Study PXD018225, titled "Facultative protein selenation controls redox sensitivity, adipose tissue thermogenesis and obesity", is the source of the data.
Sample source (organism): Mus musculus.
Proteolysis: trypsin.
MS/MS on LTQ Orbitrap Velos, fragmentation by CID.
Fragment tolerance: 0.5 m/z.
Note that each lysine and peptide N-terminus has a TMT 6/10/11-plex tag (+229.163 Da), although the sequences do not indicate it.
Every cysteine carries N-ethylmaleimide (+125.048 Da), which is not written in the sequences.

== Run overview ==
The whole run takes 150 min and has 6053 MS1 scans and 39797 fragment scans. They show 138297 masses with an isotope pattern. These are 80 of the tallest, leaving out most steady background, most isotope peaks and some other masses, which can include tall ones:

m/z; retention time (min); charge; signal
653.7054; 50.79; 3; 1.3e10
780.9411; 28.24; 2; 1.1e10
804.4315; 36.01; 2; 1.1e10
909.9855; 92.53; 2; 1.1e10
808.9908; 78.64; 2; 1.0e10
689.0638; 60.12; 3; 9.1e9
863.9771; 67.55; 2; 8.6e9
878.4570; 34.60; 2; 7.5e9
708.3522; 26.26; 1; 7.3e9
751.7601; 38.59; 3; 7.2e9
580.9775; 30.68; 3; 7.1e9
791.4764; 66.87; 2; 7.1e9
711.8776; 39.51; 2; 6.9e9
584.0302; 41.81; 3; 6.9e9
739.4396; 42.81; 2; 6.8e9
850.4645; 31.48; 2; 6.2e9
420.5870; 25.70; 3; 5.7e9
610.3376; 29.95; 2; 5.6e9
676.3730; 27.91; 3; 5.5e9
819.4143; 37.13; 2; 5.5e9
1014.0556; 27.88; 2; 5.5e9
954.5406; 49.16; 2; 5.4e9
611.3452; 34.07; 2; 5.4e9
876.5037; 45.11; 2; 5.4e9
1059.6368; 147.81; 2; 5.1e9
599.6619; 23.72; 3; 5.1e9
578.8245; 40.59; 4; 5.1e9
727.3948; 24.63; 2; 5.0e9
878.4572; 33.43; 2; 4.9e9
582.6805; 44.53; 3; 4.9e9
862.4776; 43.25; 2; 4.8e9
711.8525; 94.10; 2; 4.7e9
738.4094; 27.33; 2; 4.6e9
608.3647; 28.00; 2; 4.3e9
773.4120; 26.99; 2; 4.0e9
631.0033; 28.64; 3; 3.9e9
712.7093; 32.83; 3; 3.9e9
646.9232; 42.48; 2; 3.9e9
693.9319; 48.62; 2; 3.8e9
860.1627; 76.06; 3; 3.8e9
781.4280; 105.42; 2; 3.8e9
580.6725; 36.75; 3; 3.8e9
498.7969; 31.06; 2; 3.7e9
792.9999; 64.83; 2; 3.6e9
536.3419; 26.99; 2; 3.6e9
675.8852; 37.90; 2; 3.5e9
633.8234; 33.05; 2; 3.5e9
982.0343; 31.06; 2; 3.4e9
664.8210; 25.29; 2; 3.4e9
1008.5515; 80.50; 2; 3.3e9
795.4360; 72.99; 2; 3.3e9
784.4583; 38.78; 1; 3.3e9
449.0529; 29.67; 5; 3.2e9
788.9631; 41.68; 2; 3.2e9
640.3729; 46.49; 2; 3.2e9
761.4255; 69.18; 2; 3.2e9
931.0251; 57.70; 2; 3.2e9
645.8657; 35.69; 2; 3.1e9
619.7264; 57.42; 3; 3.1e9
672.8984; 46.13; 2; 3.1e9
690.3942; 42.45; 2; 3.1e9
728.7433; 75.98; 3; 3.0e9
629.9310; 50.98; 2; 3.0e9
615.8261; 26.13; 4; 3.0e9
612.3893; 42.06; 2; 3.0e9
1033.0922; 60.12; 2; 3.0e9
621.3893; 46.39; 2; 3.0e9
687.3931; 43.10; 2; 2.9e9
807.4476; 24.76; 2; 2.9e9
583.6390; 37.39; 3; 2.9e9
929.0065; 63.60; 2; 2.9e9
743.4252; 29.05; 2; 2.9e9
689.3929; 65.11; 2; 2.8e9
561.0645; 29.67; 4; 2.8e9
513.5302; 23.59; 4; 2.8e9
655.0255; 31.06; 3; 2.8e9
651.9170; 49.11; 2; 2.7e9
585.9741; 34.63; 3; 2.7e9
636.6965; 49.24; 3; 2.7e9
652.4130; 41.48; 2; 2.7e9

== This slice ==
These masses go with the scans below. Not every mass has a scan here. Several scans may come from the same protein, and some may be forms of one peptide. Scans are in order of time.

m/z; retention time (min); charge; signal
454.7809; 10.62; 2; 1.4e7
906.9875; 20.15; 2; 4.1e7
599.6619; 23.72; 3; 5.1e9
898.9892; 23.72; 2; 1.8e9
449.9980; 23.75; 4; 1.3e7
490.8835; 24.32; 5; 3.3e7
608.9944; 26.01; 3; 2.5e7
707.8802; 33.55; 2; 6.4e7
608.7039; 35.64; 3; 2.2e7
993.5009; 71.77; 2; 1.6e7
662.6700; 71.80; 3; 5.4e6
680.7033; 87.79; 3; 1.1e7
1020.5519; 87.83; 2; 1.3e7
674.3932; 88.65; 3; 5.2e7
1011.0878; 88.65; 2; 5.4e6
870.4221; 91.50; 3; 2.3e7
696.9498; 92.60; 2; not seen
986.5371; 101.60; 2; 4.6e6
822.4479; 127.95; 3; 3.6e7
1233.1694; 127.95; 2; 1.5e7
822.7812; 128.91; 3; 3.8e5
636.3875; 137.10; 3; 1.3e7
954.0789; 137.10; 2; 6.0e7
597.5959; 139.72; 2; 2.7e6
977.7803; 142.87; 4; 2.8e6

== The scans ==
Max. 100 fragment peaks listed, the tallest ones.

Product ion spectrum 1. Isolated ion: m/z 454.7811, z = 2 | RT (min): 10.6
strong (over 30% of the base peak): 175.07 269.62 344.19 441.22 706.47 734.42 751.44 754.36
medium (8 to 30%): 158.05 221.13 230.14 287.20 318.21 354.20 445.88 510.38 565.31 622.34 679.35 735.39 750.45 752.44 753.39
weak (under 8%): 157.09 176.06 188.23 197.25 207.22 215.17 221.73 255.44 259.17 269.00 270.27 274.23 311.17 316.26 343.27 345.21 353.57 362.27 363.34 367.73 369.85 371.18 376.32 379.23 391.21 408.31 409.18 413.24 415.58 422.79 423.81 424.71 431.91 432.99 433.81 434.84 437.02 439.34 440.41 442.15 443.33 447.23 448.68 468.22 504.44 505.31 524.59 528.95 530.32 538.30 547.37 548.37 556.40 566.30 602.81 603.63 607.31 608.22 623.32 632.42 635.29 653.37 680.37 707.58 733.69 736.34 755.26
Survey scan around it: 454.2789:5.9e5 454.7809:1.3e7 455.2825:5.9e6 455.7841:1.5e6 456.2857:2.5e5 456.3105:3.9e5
Leading candidate: GGPPPVR (99%)
Labelled peaks: y1-H2O 157.09; y1-NH3 158.05; y1 175.07; a1 259.17; b1 287.20; a2 316.26; b2 344.19; y3-NH3 354.20; y3 371.18; b3 441.22; b3 M+1 442.15; precursor-H2O 2+ 445.88; y4 468.22; b4 538.30; y5 565.31; y5 M+1 566.30; a5 607.31; y6 622.34; y6 M+1 623.32; b6 734.42; b6 M+1 735.39

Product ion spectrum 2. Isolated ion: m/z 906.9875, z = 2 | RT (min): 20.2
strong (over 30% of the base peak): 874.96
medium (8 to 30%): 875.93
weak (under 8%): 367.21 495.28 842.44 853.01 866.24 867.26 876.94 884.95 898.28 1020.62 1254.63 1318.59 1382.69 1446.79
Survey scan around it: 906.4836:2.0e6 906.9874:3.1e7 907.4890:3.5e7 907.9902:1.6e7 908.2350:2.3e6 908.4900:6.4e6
Leading candidate: HQGQNLLTM[Oxidation]TTAPR (60%)
Labelled peaks: b1 367.21; b2 495.28; b7 1020.62

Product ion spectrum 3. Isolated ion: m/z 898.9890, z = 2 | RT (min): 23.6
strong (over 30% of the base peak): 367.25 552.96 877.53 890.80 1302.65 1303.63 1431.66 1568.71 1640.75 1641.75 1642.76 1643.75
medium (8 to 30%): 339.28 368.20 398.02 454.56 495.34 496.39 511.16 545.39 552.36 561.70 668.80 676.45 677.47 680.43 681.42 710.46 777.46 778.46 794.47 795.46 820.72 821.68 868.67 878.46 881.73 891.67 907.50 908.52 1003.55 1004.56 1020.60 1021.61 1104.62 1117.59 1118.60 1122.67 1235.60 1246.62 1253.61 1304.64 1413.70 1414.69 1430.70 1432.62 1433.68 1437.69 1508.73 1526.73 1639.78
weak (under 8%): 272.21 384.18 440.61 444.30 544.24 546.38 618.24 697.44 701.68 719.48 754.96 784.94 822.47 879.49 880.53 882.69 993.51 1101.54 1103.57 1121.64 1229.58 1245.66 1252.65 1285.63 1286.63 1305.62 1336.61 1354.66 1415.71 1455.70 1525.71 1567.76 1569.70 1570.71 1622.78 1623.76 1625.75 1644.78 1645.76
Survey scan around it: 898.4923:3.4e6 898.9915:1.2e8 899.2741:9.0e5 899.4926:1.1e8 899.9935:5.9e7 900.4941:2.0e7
Leading candidate: HQGQNLLTMTTAPR (99%)
Labelled peaks: y2 272.21; a1 339.28; b1 367.25; b1 M+1 368.20; y4 444.30; b2 495.34; y5 545.39; b3 552.36; y6 676.45; b4 680.43; b4 M+1 681.42; y7 or b5-NH3 777.46; b5 794.47; b6 907.50; y9 1003.55; b7 1020.60; b8-H2O 1103.57; b8-NH3 1104.62; y10 1117.59; b8 1121.64; b9-NH3 1235.60; y11 1245.66; b9 1252.65; y12-NH3 1285.63; y12 1302.65; y13-NH3 1413.70; y13 1430.70; b11-NH3 1437.69; b12-NH3 1508.73; b12 1525.71; b13 1622.78

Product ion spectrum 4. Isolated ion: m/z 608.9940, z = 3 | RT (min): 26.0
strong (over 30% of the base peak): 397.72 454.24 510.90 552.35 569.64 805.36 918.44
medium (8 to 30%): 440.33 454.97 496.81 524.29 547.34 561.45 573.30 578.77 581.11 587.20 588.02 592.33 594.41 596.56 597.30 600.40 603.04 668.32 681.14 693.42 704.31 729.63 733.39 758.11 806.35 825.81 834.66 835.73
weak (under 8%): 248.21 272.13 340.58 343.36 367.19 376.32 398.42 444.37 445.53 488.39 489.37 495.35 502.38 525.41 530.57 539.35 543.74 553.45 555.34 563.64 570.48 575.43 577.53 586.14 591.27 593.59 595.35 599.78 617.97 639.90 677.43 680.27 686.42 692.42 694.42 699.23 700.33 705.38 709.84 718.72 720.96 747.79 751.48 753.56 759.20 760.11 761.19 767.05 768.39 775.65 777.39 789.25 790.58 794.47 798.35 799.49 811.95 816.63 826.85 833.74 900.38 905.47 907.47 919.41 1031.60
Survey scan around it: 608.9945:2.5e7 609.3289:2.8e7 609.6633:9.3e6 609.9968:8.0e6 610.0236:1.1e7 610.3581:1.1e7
Leading candidate: HQGQNLLTMTT[Formyl]APR (50%); else HQGQNLLTMT[Formyl]TAPR (40%)
The doubt is over which residue is modified.
Labelled peaks (top candidate): y2 272.13; b1 367.19; b5 2+ 397.72; b6 2+ or y4-H2O 454.24; b2 495.35; b7 2+ 510.90; a3 524.29; b3 552.35; b3 M+1 553.45; b8 2+ 561.45; y5 573.30; precursor-H2O 3+ 603.04; b10-H2O 2+ 668.32; b4 680.27; y6 704.31; y6 M+1 705.38; b5 794.47; y7 805.36; y7 M+1 806.35; b13 2+ 825.81; b6 907.47; y8 918.44; y8 M+1 919.41; y9 1031.60

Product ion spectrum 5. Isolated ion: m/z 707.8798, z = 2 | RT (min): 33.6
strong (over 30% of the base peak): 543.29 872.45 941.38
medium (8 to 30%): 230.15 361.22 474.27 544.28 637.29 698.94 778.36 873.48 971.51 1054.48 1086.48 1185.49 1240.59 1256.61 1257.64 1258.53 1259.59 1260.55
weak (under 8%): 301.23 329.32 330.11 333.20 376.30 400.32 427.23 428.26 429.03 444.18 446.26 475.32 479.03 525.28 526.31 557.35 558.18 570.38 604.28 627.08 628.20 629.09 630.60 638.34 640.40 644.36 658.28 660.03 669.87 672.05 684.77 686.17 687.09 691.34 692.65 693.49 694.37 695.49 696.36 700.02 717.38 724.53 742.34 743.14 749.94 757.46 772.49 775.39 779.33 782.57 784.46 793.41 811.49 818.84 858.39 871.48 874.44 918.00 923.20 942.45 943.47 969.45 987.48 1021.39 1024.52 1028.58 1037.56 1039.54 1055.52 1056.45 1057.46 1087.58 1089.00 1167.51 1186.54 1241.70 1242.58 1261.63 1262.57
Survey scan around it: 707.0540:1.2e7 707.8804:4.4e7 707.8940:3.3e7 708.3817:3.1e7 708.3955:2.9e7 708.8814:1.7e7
Leading candidate: MLYSSCK (99%)
Labelled peaks: a1 333.20; b1 361.22; y1 376.30; a2 446.26; b2 474.27; b2 M+1 475.32; y2 604.28; b3 637.29; b3 M+1 638.34; y3 691.34; a4 696.36; precursor-H2O 2+ 698.94; y4 778.36; y4 M+1 779.33; b5 811.49; y5 941.38; y5 M+1 942.45; b6 1039.54; y6 1054.48; y6 M+1 1055.52

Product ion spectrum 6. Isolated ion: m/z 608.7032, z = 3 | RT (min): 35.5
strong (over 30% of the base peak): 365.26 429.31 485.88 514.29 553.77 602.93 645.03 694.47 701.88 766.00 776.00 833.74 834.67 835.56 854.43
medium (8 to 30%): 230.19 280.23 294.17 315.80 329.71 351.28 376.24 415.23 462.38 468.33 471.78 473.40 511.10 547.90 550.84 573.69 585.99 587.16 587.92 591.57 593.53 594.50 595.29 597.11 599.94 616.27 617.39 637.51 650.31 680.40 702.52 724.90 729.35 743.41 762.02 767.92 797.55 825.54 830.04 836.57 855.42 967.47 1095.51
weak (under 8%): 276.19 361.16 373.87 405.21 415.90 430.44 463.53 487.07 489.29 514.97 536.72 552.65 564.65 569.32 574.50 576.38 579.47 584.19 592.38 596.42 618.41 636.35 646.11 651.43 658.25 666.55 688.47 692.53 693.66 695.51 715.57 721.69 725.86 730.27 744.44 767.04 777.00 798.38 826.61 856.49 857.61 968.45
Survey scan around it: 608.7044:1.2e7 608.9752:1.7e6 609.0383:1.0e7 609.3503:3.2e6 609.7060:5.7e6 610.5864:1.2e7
Leading candidate: KAAQLGFGGVYVR (99%)
Labelled peaks: b1 2+ 294.17; b2 2+ 329.71; b3 2+ 365.26; b4 2+ 429.31; b5 2+ 485.88; b6 2+ 514.29; b7 2+ 587.92; y5 593.53; precursor-H2O 3+ 602.93; b8 2+ 616.27; b9 2+ 645.03; y6 650.31; y6 M+1 651.43; b10 2+ 694.47; b3 729.35; b11 2+ 776.00; y7 797.55; y7 M+1 798.38; b12 2+ 825.54; y8 854.43; y8 M+1 855.42; b4 857.61; y9 967.47; y9 M+1 968.45; y10 1095.51

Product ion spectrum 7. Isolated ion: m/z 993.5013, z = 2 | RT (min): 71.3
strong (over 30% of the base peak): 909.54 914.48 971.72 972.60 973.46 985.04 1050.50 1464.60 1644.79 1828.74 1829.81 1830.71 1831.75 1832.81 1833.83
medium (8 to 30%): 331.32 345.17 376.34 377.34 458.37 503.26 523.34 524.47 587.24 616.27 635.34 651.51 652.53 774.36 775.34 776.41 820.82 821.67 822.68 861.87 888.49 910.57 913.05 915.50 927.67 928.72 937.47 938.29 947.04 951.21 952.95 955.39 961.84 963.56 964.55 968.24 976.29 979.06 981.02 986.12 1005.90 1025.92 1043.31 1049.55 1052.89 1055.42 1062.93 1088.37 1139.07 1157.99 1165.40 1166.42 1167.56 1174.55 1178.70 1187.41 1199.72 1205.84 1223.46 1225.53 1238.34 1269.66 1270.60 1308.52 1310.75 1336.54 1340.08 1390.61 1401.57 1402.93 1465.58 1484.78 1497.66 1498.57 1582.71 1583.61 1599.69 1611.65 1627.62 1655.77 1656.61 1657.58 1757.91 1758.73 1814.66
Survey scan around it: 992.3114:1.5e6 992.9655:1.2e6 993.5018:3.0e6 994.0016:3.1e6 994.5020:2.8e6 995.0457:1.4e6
Leading candidate: TGTCGYCGLQFK (90%)
Labelled peaks: b1 331.32; y1 376.34; y2 523.34; y2 M+1 524.47; y8 2+ 635.34; y3 651.51; y3 M+1 652.53; b5 774.36; b5 M+1 775.34; y5 821.67; y5 M+1 822.68; b6 937.47; y6 1049.55; b7 1165.40; y8 1269.66; y8 M+1 1270.60; y9 1497.66; y9 M+1 1498.57; y11 1655.77

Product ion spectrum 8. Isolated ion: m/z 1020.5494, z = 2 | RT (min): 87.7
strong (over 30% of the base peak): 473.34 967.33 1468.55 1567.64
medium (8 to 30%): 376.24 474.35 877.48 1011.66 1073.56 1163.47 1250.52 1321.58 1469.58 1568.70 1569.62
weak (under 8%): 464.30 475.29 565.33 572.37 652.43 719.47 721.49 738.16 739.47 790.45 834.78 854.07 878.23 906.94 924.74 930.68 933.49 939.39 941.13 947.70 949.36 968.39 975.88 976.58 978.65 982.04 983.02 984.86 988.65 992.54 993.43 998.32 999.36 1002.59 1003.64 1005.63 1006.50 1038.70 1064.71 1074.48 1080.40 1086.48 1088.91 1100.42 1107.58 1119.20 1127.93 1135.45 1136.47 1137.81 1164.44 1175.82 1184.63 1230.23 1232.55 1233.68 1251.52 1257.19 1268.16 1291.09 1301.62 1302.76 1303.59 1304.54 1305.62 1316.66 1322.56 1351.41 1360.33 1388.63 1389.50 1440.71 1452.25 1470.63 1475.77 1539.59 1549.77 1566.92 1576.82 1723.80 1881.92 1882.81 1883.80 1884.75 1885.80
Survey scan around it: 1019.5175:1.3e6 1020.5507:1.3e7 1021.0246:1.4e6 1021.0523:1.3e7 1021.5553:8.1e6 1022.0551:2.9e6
Leading candidate: SFTSSCPVSAFVPK (99%)
Labelled peaks: y1 376.24; b2 464.30; y2 473.34; y2 M+1 474.35; b3 565.33; y3 572.37; b4 652.43; y4 719.47; y5 790.45; y6 877.48; a6 939.39; b6-H2O 949.36; b6 967.33; b6 M+1 968.39; y7 976.58; precursor-H2O 2+ 1011.66; y8 1073.56; y8 M+1 1074.48; b8 1163.47; b8 M+1 1164.44; b9-H2O 1232.55; b9-H2O M+1 1233.68; b9 1250.52; b9 M+1 1251.52; y9 1301.62; y9 M+1 1302.76; b10-H2O 1303.59; b10-H2O M+1 1304.54; b10 1321.58; b10 M+1 1322.56; y10 1388.63; y10 M+1 1389.50; b11 1468.55; b11 M+1 1469.58; y11 1475.77; b12-H2O 1549.77; b12 1567.64; b12 M+1 1568.70; y12 1576.82; y13 1723.80

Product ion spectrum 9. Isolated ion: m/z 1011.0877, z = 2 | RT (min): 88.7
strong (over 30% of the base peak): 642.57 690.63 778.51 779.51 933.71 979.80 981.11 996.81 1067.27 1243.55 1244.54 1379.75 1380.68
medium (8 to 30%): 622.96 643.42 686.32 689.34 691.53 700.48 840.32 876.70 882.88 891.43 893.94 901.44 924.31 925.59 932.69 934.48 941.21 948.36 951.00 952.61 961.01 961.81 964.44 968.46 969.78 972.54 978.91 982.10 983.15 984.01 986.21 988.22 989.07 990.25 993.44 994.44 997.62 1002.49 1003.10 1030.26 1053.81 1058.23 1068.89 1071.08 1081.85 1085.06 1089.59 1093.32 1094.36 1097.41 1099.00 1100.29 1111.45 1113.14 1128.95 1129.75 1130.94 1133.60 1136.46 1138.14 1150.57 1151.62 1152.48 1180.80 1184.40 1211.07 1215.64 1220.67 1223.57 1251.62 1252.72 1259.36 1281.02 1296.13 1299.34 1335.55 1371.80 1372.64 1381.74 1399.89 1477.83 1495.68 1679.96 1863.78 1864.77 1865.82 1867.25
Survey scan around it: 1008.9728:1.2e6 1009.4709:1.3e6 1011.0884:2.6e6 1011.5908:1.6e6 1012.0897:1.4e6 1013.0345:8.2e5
Leading candidate: LALDGATWADVFKR (99%)
Labelled peaks: b4 642.57; b4 M+1 643.42; y10 2+ 690.63; y4 778.51; y6 964.44; y7 1150.57; b10 1243.55; y8 1251.62; y10 1379.75

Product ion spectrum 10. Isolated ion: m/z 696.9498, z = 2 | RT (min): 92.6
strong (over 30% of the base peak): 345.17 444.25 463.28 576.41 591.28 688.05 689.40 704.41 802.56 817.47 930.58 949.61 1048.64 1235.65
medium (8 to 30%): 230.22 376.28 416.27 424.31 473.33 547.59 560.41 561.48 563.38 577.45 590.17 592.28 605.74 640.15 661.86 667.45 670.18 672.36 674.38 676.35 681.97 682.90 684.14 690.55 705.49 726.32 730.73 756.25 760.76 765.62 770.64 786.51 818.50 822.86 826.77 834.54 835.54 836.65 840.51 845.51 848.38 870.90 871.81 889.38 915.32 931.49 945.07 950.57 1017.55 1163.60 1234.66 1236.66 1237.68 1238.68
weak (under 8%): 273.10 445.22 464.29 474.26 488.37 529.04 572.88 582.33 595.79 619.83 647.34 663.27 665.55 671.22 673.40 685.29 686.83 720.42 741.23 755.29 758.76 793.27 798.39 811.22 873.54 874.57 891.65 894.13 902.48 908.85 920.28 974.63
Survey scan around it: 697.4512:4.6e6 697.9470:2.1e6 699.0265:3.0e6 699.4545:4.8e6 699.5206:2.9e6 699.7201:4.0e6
Leading candidate: DVFILLSK (99%)
Labelled peaks: b1 345.17; y1 376.28; a2 416.27; b2 444.25; y2 463.28; y2 M+1 464.29; a3 563.38; y3 576.41; y3 M+1 577.45; b3 591.28; b3 M+1 592.28; a4 676.35; precursor-H2O 2+ 688.05; y4 689.40; y4 M+1 690.55; b4 704.41; b4 M+1 705.49; y5 802.56; b5 817.47; b5 M+1 818.50; b6 930.58; b6 M+1 931.49; y6 949.61; y6 M+1 950.57; b7 1017.55; y7 1048.64

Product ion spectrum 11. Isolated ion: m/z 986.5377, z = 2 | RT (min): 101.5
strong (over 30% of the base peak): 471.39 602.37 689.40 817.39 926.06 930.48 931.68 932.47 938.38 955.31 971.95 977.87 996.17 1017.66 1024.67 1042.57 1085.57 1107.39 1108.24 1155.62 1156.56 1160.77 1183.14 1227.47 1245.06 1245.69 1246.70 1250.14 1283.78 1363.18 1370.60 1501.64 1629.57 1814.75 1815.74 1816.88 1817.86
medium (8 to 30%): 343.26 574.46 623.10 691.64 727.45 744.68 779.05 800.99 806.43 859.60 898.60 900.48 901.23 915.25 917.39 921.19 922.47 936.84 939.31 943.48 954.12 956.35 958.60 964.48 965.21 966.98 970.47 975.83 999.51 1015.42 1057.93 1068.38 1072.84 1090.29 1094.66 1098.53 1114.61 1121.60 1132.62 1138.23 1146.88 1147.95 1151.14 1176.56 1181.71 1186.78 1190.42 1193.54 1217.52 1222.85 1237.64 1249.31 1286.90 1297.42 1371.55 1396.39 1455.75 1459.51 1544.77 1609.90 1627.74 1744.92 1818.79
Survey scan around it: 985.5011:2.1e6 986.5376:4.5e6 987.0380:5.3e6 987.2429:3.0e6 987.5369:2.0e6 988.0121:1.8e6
Leading candidate: LQMSQLSCPITALGR (99%)
Labelled peaks: b1 343.26; b2 471.39; a3 574.46; b3 602.37; b4 689.40; y7 727.45; b5 817.39; b6 930.48; y8 955.31; y8 M+1 956.35; precursor-H2O 2+ 977.87; b7-H2O 999.51; b7 1017.66; y9 1042.57; y10 1155.62; y10 M+1 1156.56; b8 1245.69; b8 M+1 1246.70; y11 1283.78; y12 1370.60; y12 M+1 1371.55; b10 1455.75; y13 1501.64; b12-H2O 1609.90; b12 1627.74; y14 1629.57

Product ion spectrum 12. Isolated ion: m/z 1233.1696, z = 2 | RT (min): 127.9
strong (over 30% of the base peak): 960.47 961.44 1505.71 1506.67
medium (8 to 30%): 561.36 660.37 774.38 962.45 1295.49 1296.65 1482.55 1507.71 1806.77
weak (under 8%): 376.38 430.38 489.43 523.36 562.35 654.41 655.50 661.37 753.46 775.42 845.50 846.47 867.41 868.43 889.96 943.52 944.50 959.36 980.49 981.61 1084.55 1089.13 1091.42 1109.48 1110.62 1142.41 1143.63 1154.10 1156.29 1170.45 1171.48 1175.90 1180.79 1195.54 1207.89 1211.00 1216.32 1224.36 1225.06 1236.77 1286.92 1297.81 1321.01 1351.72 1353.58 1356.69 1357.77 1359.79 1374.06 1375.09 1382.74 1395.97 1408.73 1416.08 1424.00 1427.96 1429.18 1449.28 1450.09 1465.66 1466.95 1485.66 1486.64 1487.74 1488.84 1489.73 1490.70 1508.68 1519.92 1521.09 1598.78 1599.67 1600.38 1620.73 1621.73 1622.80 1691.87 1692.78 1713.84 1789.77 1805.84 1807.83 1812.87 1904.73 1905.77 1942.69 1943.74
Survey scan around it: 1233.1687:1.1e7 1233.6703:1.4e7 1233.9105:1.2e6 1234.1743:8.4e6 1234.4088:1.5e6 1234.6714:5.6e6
Leading candidate: VTMVNADPLGEEINVMFK (99%)
Labelled peaks: y1 376.38; b2 430.38; y2 523.36; b3 561.36; b3 M+1 562.35; y3 654.41; y3 M+1 655.50; b4 660.37; b4 M+1 661.37; b5 774.38; b6 845.50; y5 867.41; b7-NH3 943.52; b7-NH3 M+1 944.50; b7 960.47; b7 M+1 961.44; y6 980.49; y6 M+1 981.61; y7 1109.48; y7 M+1 1110.62; b9 1170.45; y9 1295.49; y9 M+1 1296.65; b11 1356.69; y10 1408.73; b12 1485.66; y11 1505.71; b13 1598.78; b13 M+1 1599.67; y12 1620.73; y12 M+1 1621.73; y13 1691.87; y14 1805.84

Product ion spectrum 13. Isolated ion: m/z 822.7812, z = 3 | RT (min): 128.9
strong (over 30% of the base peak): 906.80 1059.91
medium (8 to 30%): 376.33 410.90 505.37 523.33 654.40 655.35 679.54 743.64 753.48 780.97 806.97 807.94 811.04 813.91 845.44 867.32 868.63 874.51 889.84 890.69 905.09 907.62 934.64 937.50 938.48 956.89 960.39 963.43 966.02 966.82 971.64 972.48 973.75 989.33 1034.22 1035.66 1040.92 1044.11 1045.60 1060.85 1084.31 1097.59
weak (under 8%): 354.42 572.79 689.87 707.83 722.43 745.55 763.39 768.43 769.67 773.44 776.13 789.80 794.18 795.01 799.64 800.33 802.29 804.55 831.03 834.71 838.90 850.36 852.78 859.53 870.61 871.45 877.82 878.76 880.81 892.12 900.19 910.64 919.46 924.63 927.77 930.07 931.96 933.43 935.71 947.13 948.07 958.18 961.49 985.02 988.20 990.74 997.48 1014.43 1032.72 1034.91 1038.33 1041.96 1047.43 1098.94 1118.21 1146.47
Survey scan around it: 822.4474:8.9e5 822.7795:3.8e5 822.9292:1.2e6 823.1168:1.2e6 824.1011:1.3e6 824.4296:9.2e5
Leading candidate: VTMVNADPLGEEINVMFK as its M+1 isotope (90%)
Labelled peaks: y1 376.33; y2-H2O 505.37; y2 523.33; y3 654.40; y3 M+1 655.35; b12 2+ 743.64; y4 or y11 2+ 753.48; y12 2+ 811.04; b6 845.44; y5 867.32; b15 2+ 906.80; b7 960.39; b7 M+1 961.49; b17 2+ 1045.60; y17-H2O 2+ 1059.91

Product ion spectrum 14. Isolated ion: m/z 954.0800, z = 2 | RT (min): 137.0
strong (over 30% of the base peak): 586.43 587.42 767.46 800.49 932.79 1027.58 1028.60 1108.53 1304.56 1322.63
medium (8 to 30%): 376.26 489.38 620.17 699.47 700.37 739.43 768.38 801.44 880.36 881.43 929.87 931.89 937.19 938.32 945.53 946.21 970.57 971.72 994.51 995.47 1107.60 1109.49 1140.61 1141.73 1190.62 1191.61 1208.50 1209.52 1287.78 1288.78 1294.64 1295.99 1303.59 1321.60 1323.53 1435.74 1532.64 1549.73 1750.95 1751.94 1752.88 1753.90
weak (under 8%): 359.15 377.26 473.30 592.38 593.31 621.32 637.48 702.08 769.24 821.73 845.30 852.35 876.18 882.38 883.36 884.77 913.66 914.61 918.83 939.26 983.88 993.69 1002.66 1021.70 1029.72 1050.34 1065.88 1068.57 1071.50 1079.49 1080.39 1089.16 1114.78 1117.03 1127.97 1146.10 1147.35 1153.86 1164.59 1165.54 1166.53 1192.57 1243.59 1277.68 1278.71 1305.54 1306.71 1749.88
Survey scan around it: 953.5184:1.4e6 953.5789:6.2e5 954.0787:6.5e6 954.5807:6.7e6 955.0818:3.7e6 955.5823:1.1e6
Leading candidate: ENFFLGGITLPLK (99%)
Labelled peaks: b1 359.15; y1 376.26; y1 M+1 377.26; b2 473.30; y2 489.38; y3 586.43; y3 M+1 587.42; a3 592.38; b3 620.17; b3 M+1 621.32; y4 699.47; a4 739.43; b4 767.46; b4 M+1 768.38; y5 800.49; y5 M+1 801.44; b5 880.36; y6 913.66; y7 970.57; b7 994.51; b7 M+1 995.47; y8 1027.58; b8 1107.60; y9 1140.61; b9-H2O 1190.62; b9-NH3 1191.61; b9-NH3 M+1 1192.57; b9 1208.50; y10 1287.78; b10 1321.60

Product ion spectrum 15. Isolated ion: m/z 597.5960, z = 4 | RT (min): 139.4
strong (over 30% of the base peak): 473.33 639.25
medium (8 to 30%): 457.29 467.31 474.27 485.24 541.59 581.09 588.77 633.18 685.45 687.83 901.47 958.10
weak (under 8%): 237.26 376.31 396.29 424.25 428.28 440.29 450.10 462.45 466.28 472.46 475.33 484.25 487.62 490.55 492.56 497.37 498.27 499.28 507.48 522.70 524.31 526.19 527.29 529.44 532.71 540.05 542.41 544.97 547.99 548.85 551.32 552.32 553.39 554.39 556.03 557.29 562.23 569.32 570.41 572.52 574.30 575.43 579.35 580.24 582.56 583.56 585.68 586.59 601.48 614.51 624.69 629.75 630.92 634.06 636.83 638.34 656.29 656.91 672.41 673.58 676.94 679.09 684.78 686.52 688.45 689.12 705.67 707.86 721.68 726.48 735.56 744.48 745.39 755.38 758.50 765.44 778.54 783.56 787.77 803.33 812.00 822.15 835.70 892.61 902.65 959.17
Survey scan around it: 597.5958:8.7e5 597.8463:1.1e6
Leading candidate: unidentified

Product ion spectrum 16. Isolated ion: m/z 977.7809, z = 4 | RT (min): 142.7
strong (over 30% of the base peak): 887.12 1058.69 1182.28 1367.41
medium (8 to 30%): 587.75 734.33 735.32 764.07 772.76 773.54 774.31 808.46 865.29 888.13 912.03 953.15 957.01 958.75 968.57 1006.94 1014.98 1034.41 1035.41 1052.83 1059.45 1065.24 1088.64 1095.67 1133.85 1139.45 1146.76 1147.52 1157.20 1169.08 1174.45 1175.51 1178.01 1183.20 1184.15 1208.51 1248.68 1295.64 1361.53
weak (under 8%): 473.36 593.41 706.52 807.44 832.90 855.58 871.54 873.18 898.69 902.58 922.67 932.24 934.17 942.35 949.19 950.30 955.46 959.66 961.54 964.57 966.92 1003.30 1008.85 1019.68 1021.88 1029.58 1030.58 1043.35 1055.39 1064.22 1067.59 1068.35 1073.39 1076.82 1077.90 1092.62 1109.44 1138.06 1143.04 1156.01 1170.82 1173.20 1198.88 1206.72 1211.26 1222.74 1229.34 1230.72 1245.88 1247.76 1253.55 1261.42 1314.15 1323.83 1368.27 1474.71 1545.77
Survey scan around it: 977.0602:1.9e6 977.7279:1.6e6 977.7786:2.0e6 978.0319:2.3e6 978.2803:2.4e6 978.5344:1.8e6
Leading candidate: STVLSEPVLFLKPSTAYAPEGSPVLMPAYCR as its M+1 isotope (99%)
Labelled peaks: y9 2+ 587.75; y5 734.33; y5 M+1 735.32; y13 2+ 772.76; y14 2+ 808.46; y6 865.29; b12 2+ 887.12; b15 2+ 1029.58; b16 2+ 1065.24; b17 2+ 1146.76; y9 1174.45; y9 M+1 1175.51; b18 2+ 1182.28; b19 2+ 1230.72; y10 1261.42; b20 2+ 1295.64; b21 2+ 1323.83; b22 2+ 1367.41

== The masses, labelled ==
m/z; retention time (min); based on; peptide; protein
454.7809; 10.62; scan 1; GGPPPVR; Aoc3 (or a close relative)
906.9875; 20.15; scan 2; HQGQNLLTM[Oxidation]TTAPR (uncertain); Aoc3, if the peptide is right
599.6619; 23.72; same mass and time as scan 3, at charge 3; HQGQNLLTMTTAPR; Aoc3
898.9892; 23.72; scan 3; HQGQNLLTMTTAPR; Aoc3
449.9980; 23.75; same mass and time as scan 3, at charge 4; HQGQNLLTMTTAPR; Aoc3
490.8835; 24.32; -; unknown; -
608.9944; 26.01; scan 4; HQGQNLLTMTT[Formyl]APR (site uncertain); Aoc3
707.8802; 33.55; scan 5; MLYSSCK; Twf1 (or a close relative)
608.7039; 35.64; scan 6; KAAQLGFGGVYVR; Acad8
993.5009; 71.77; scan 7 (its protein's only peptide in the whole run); TGTCGYCGLQFK; Ndufs6 (rests on one peptide)
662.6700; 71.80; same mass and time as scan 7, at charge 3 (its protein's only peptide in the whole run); TGTCGYCGLQFK; Ndufs6 (rests on one peptide)
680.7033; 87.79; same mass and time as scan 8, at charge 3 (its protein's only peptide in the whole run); SFTSSCPVSAFVPK; Fahd1 (rests on one peptide)
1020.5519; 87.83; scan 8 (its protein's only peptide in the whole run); SFTSSCPVSAFVPK; Fahd1 (rests on one peptide)
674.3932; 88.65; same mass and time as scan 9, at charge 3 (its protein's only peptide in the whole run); LALDGATWADVFKR; Plbd2 (rests on one peptide)
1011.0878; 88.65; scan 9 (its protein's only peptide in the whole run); LALDGATWADVFKR; Plbd2 (rests on one peptide)
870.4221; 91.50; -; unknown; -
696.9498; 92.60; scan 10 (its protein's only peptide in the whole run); DVFILLSK; Tshr (rests on one peptide)
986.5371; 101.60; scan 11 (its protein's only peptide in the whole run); LQMSQLSCPITALGR; Dhx37 (rests on one peptide)
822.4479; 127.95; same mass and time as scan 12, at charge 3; VTMVNADPLGEEINVMFK; Pik3c2a
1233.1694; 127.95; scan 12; VTMVNADPLGEEINVMFK; Pik3c2a
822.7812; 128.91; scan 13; VTMVNADPLGEEINVMFK as its M+1 isotope; Pik3c2a
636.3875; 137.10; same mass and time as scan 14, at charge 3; ENFFLGGITLPLK; Pik3c2a
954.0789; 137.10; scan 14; ENFFLGGITLPLK; Pik3c2a
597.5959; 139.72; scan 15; unknown; -
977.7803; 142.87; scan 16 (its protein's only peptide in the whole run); STVLSEPVLFLKPSTAYAPEGSPVLMPAYCR as its M+1 isotope; Fahd1 (rests on one peptide)

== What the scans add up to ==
- Scans 1, 3 and 4: 2 peptides of Amine oxidase [copper-containing] 3 (Aoc3, O70423). These scans cover residues 116-122 and 203-216 of its 765 residues. 1 of the peptides could also come from a close relative. Scan 2 may belong here too.
- Scans 8 and 16: 2 peptides of Oxaloacetate tautomerase FAHD1, mitochondrial (Fahd1, Q8R0F8). These scans cover residues 33-63 and 121-134 of its 221 residues.
- Scans 12, 13 and 14: 2 peptides of Phosphatidylinositol 4-phosphate 3-kinase C2 domain-containing subunit alpha (Pik3c2a, Q61194). These scans cover residues 1121-1138 and 1654-1666 of its 1686 residues.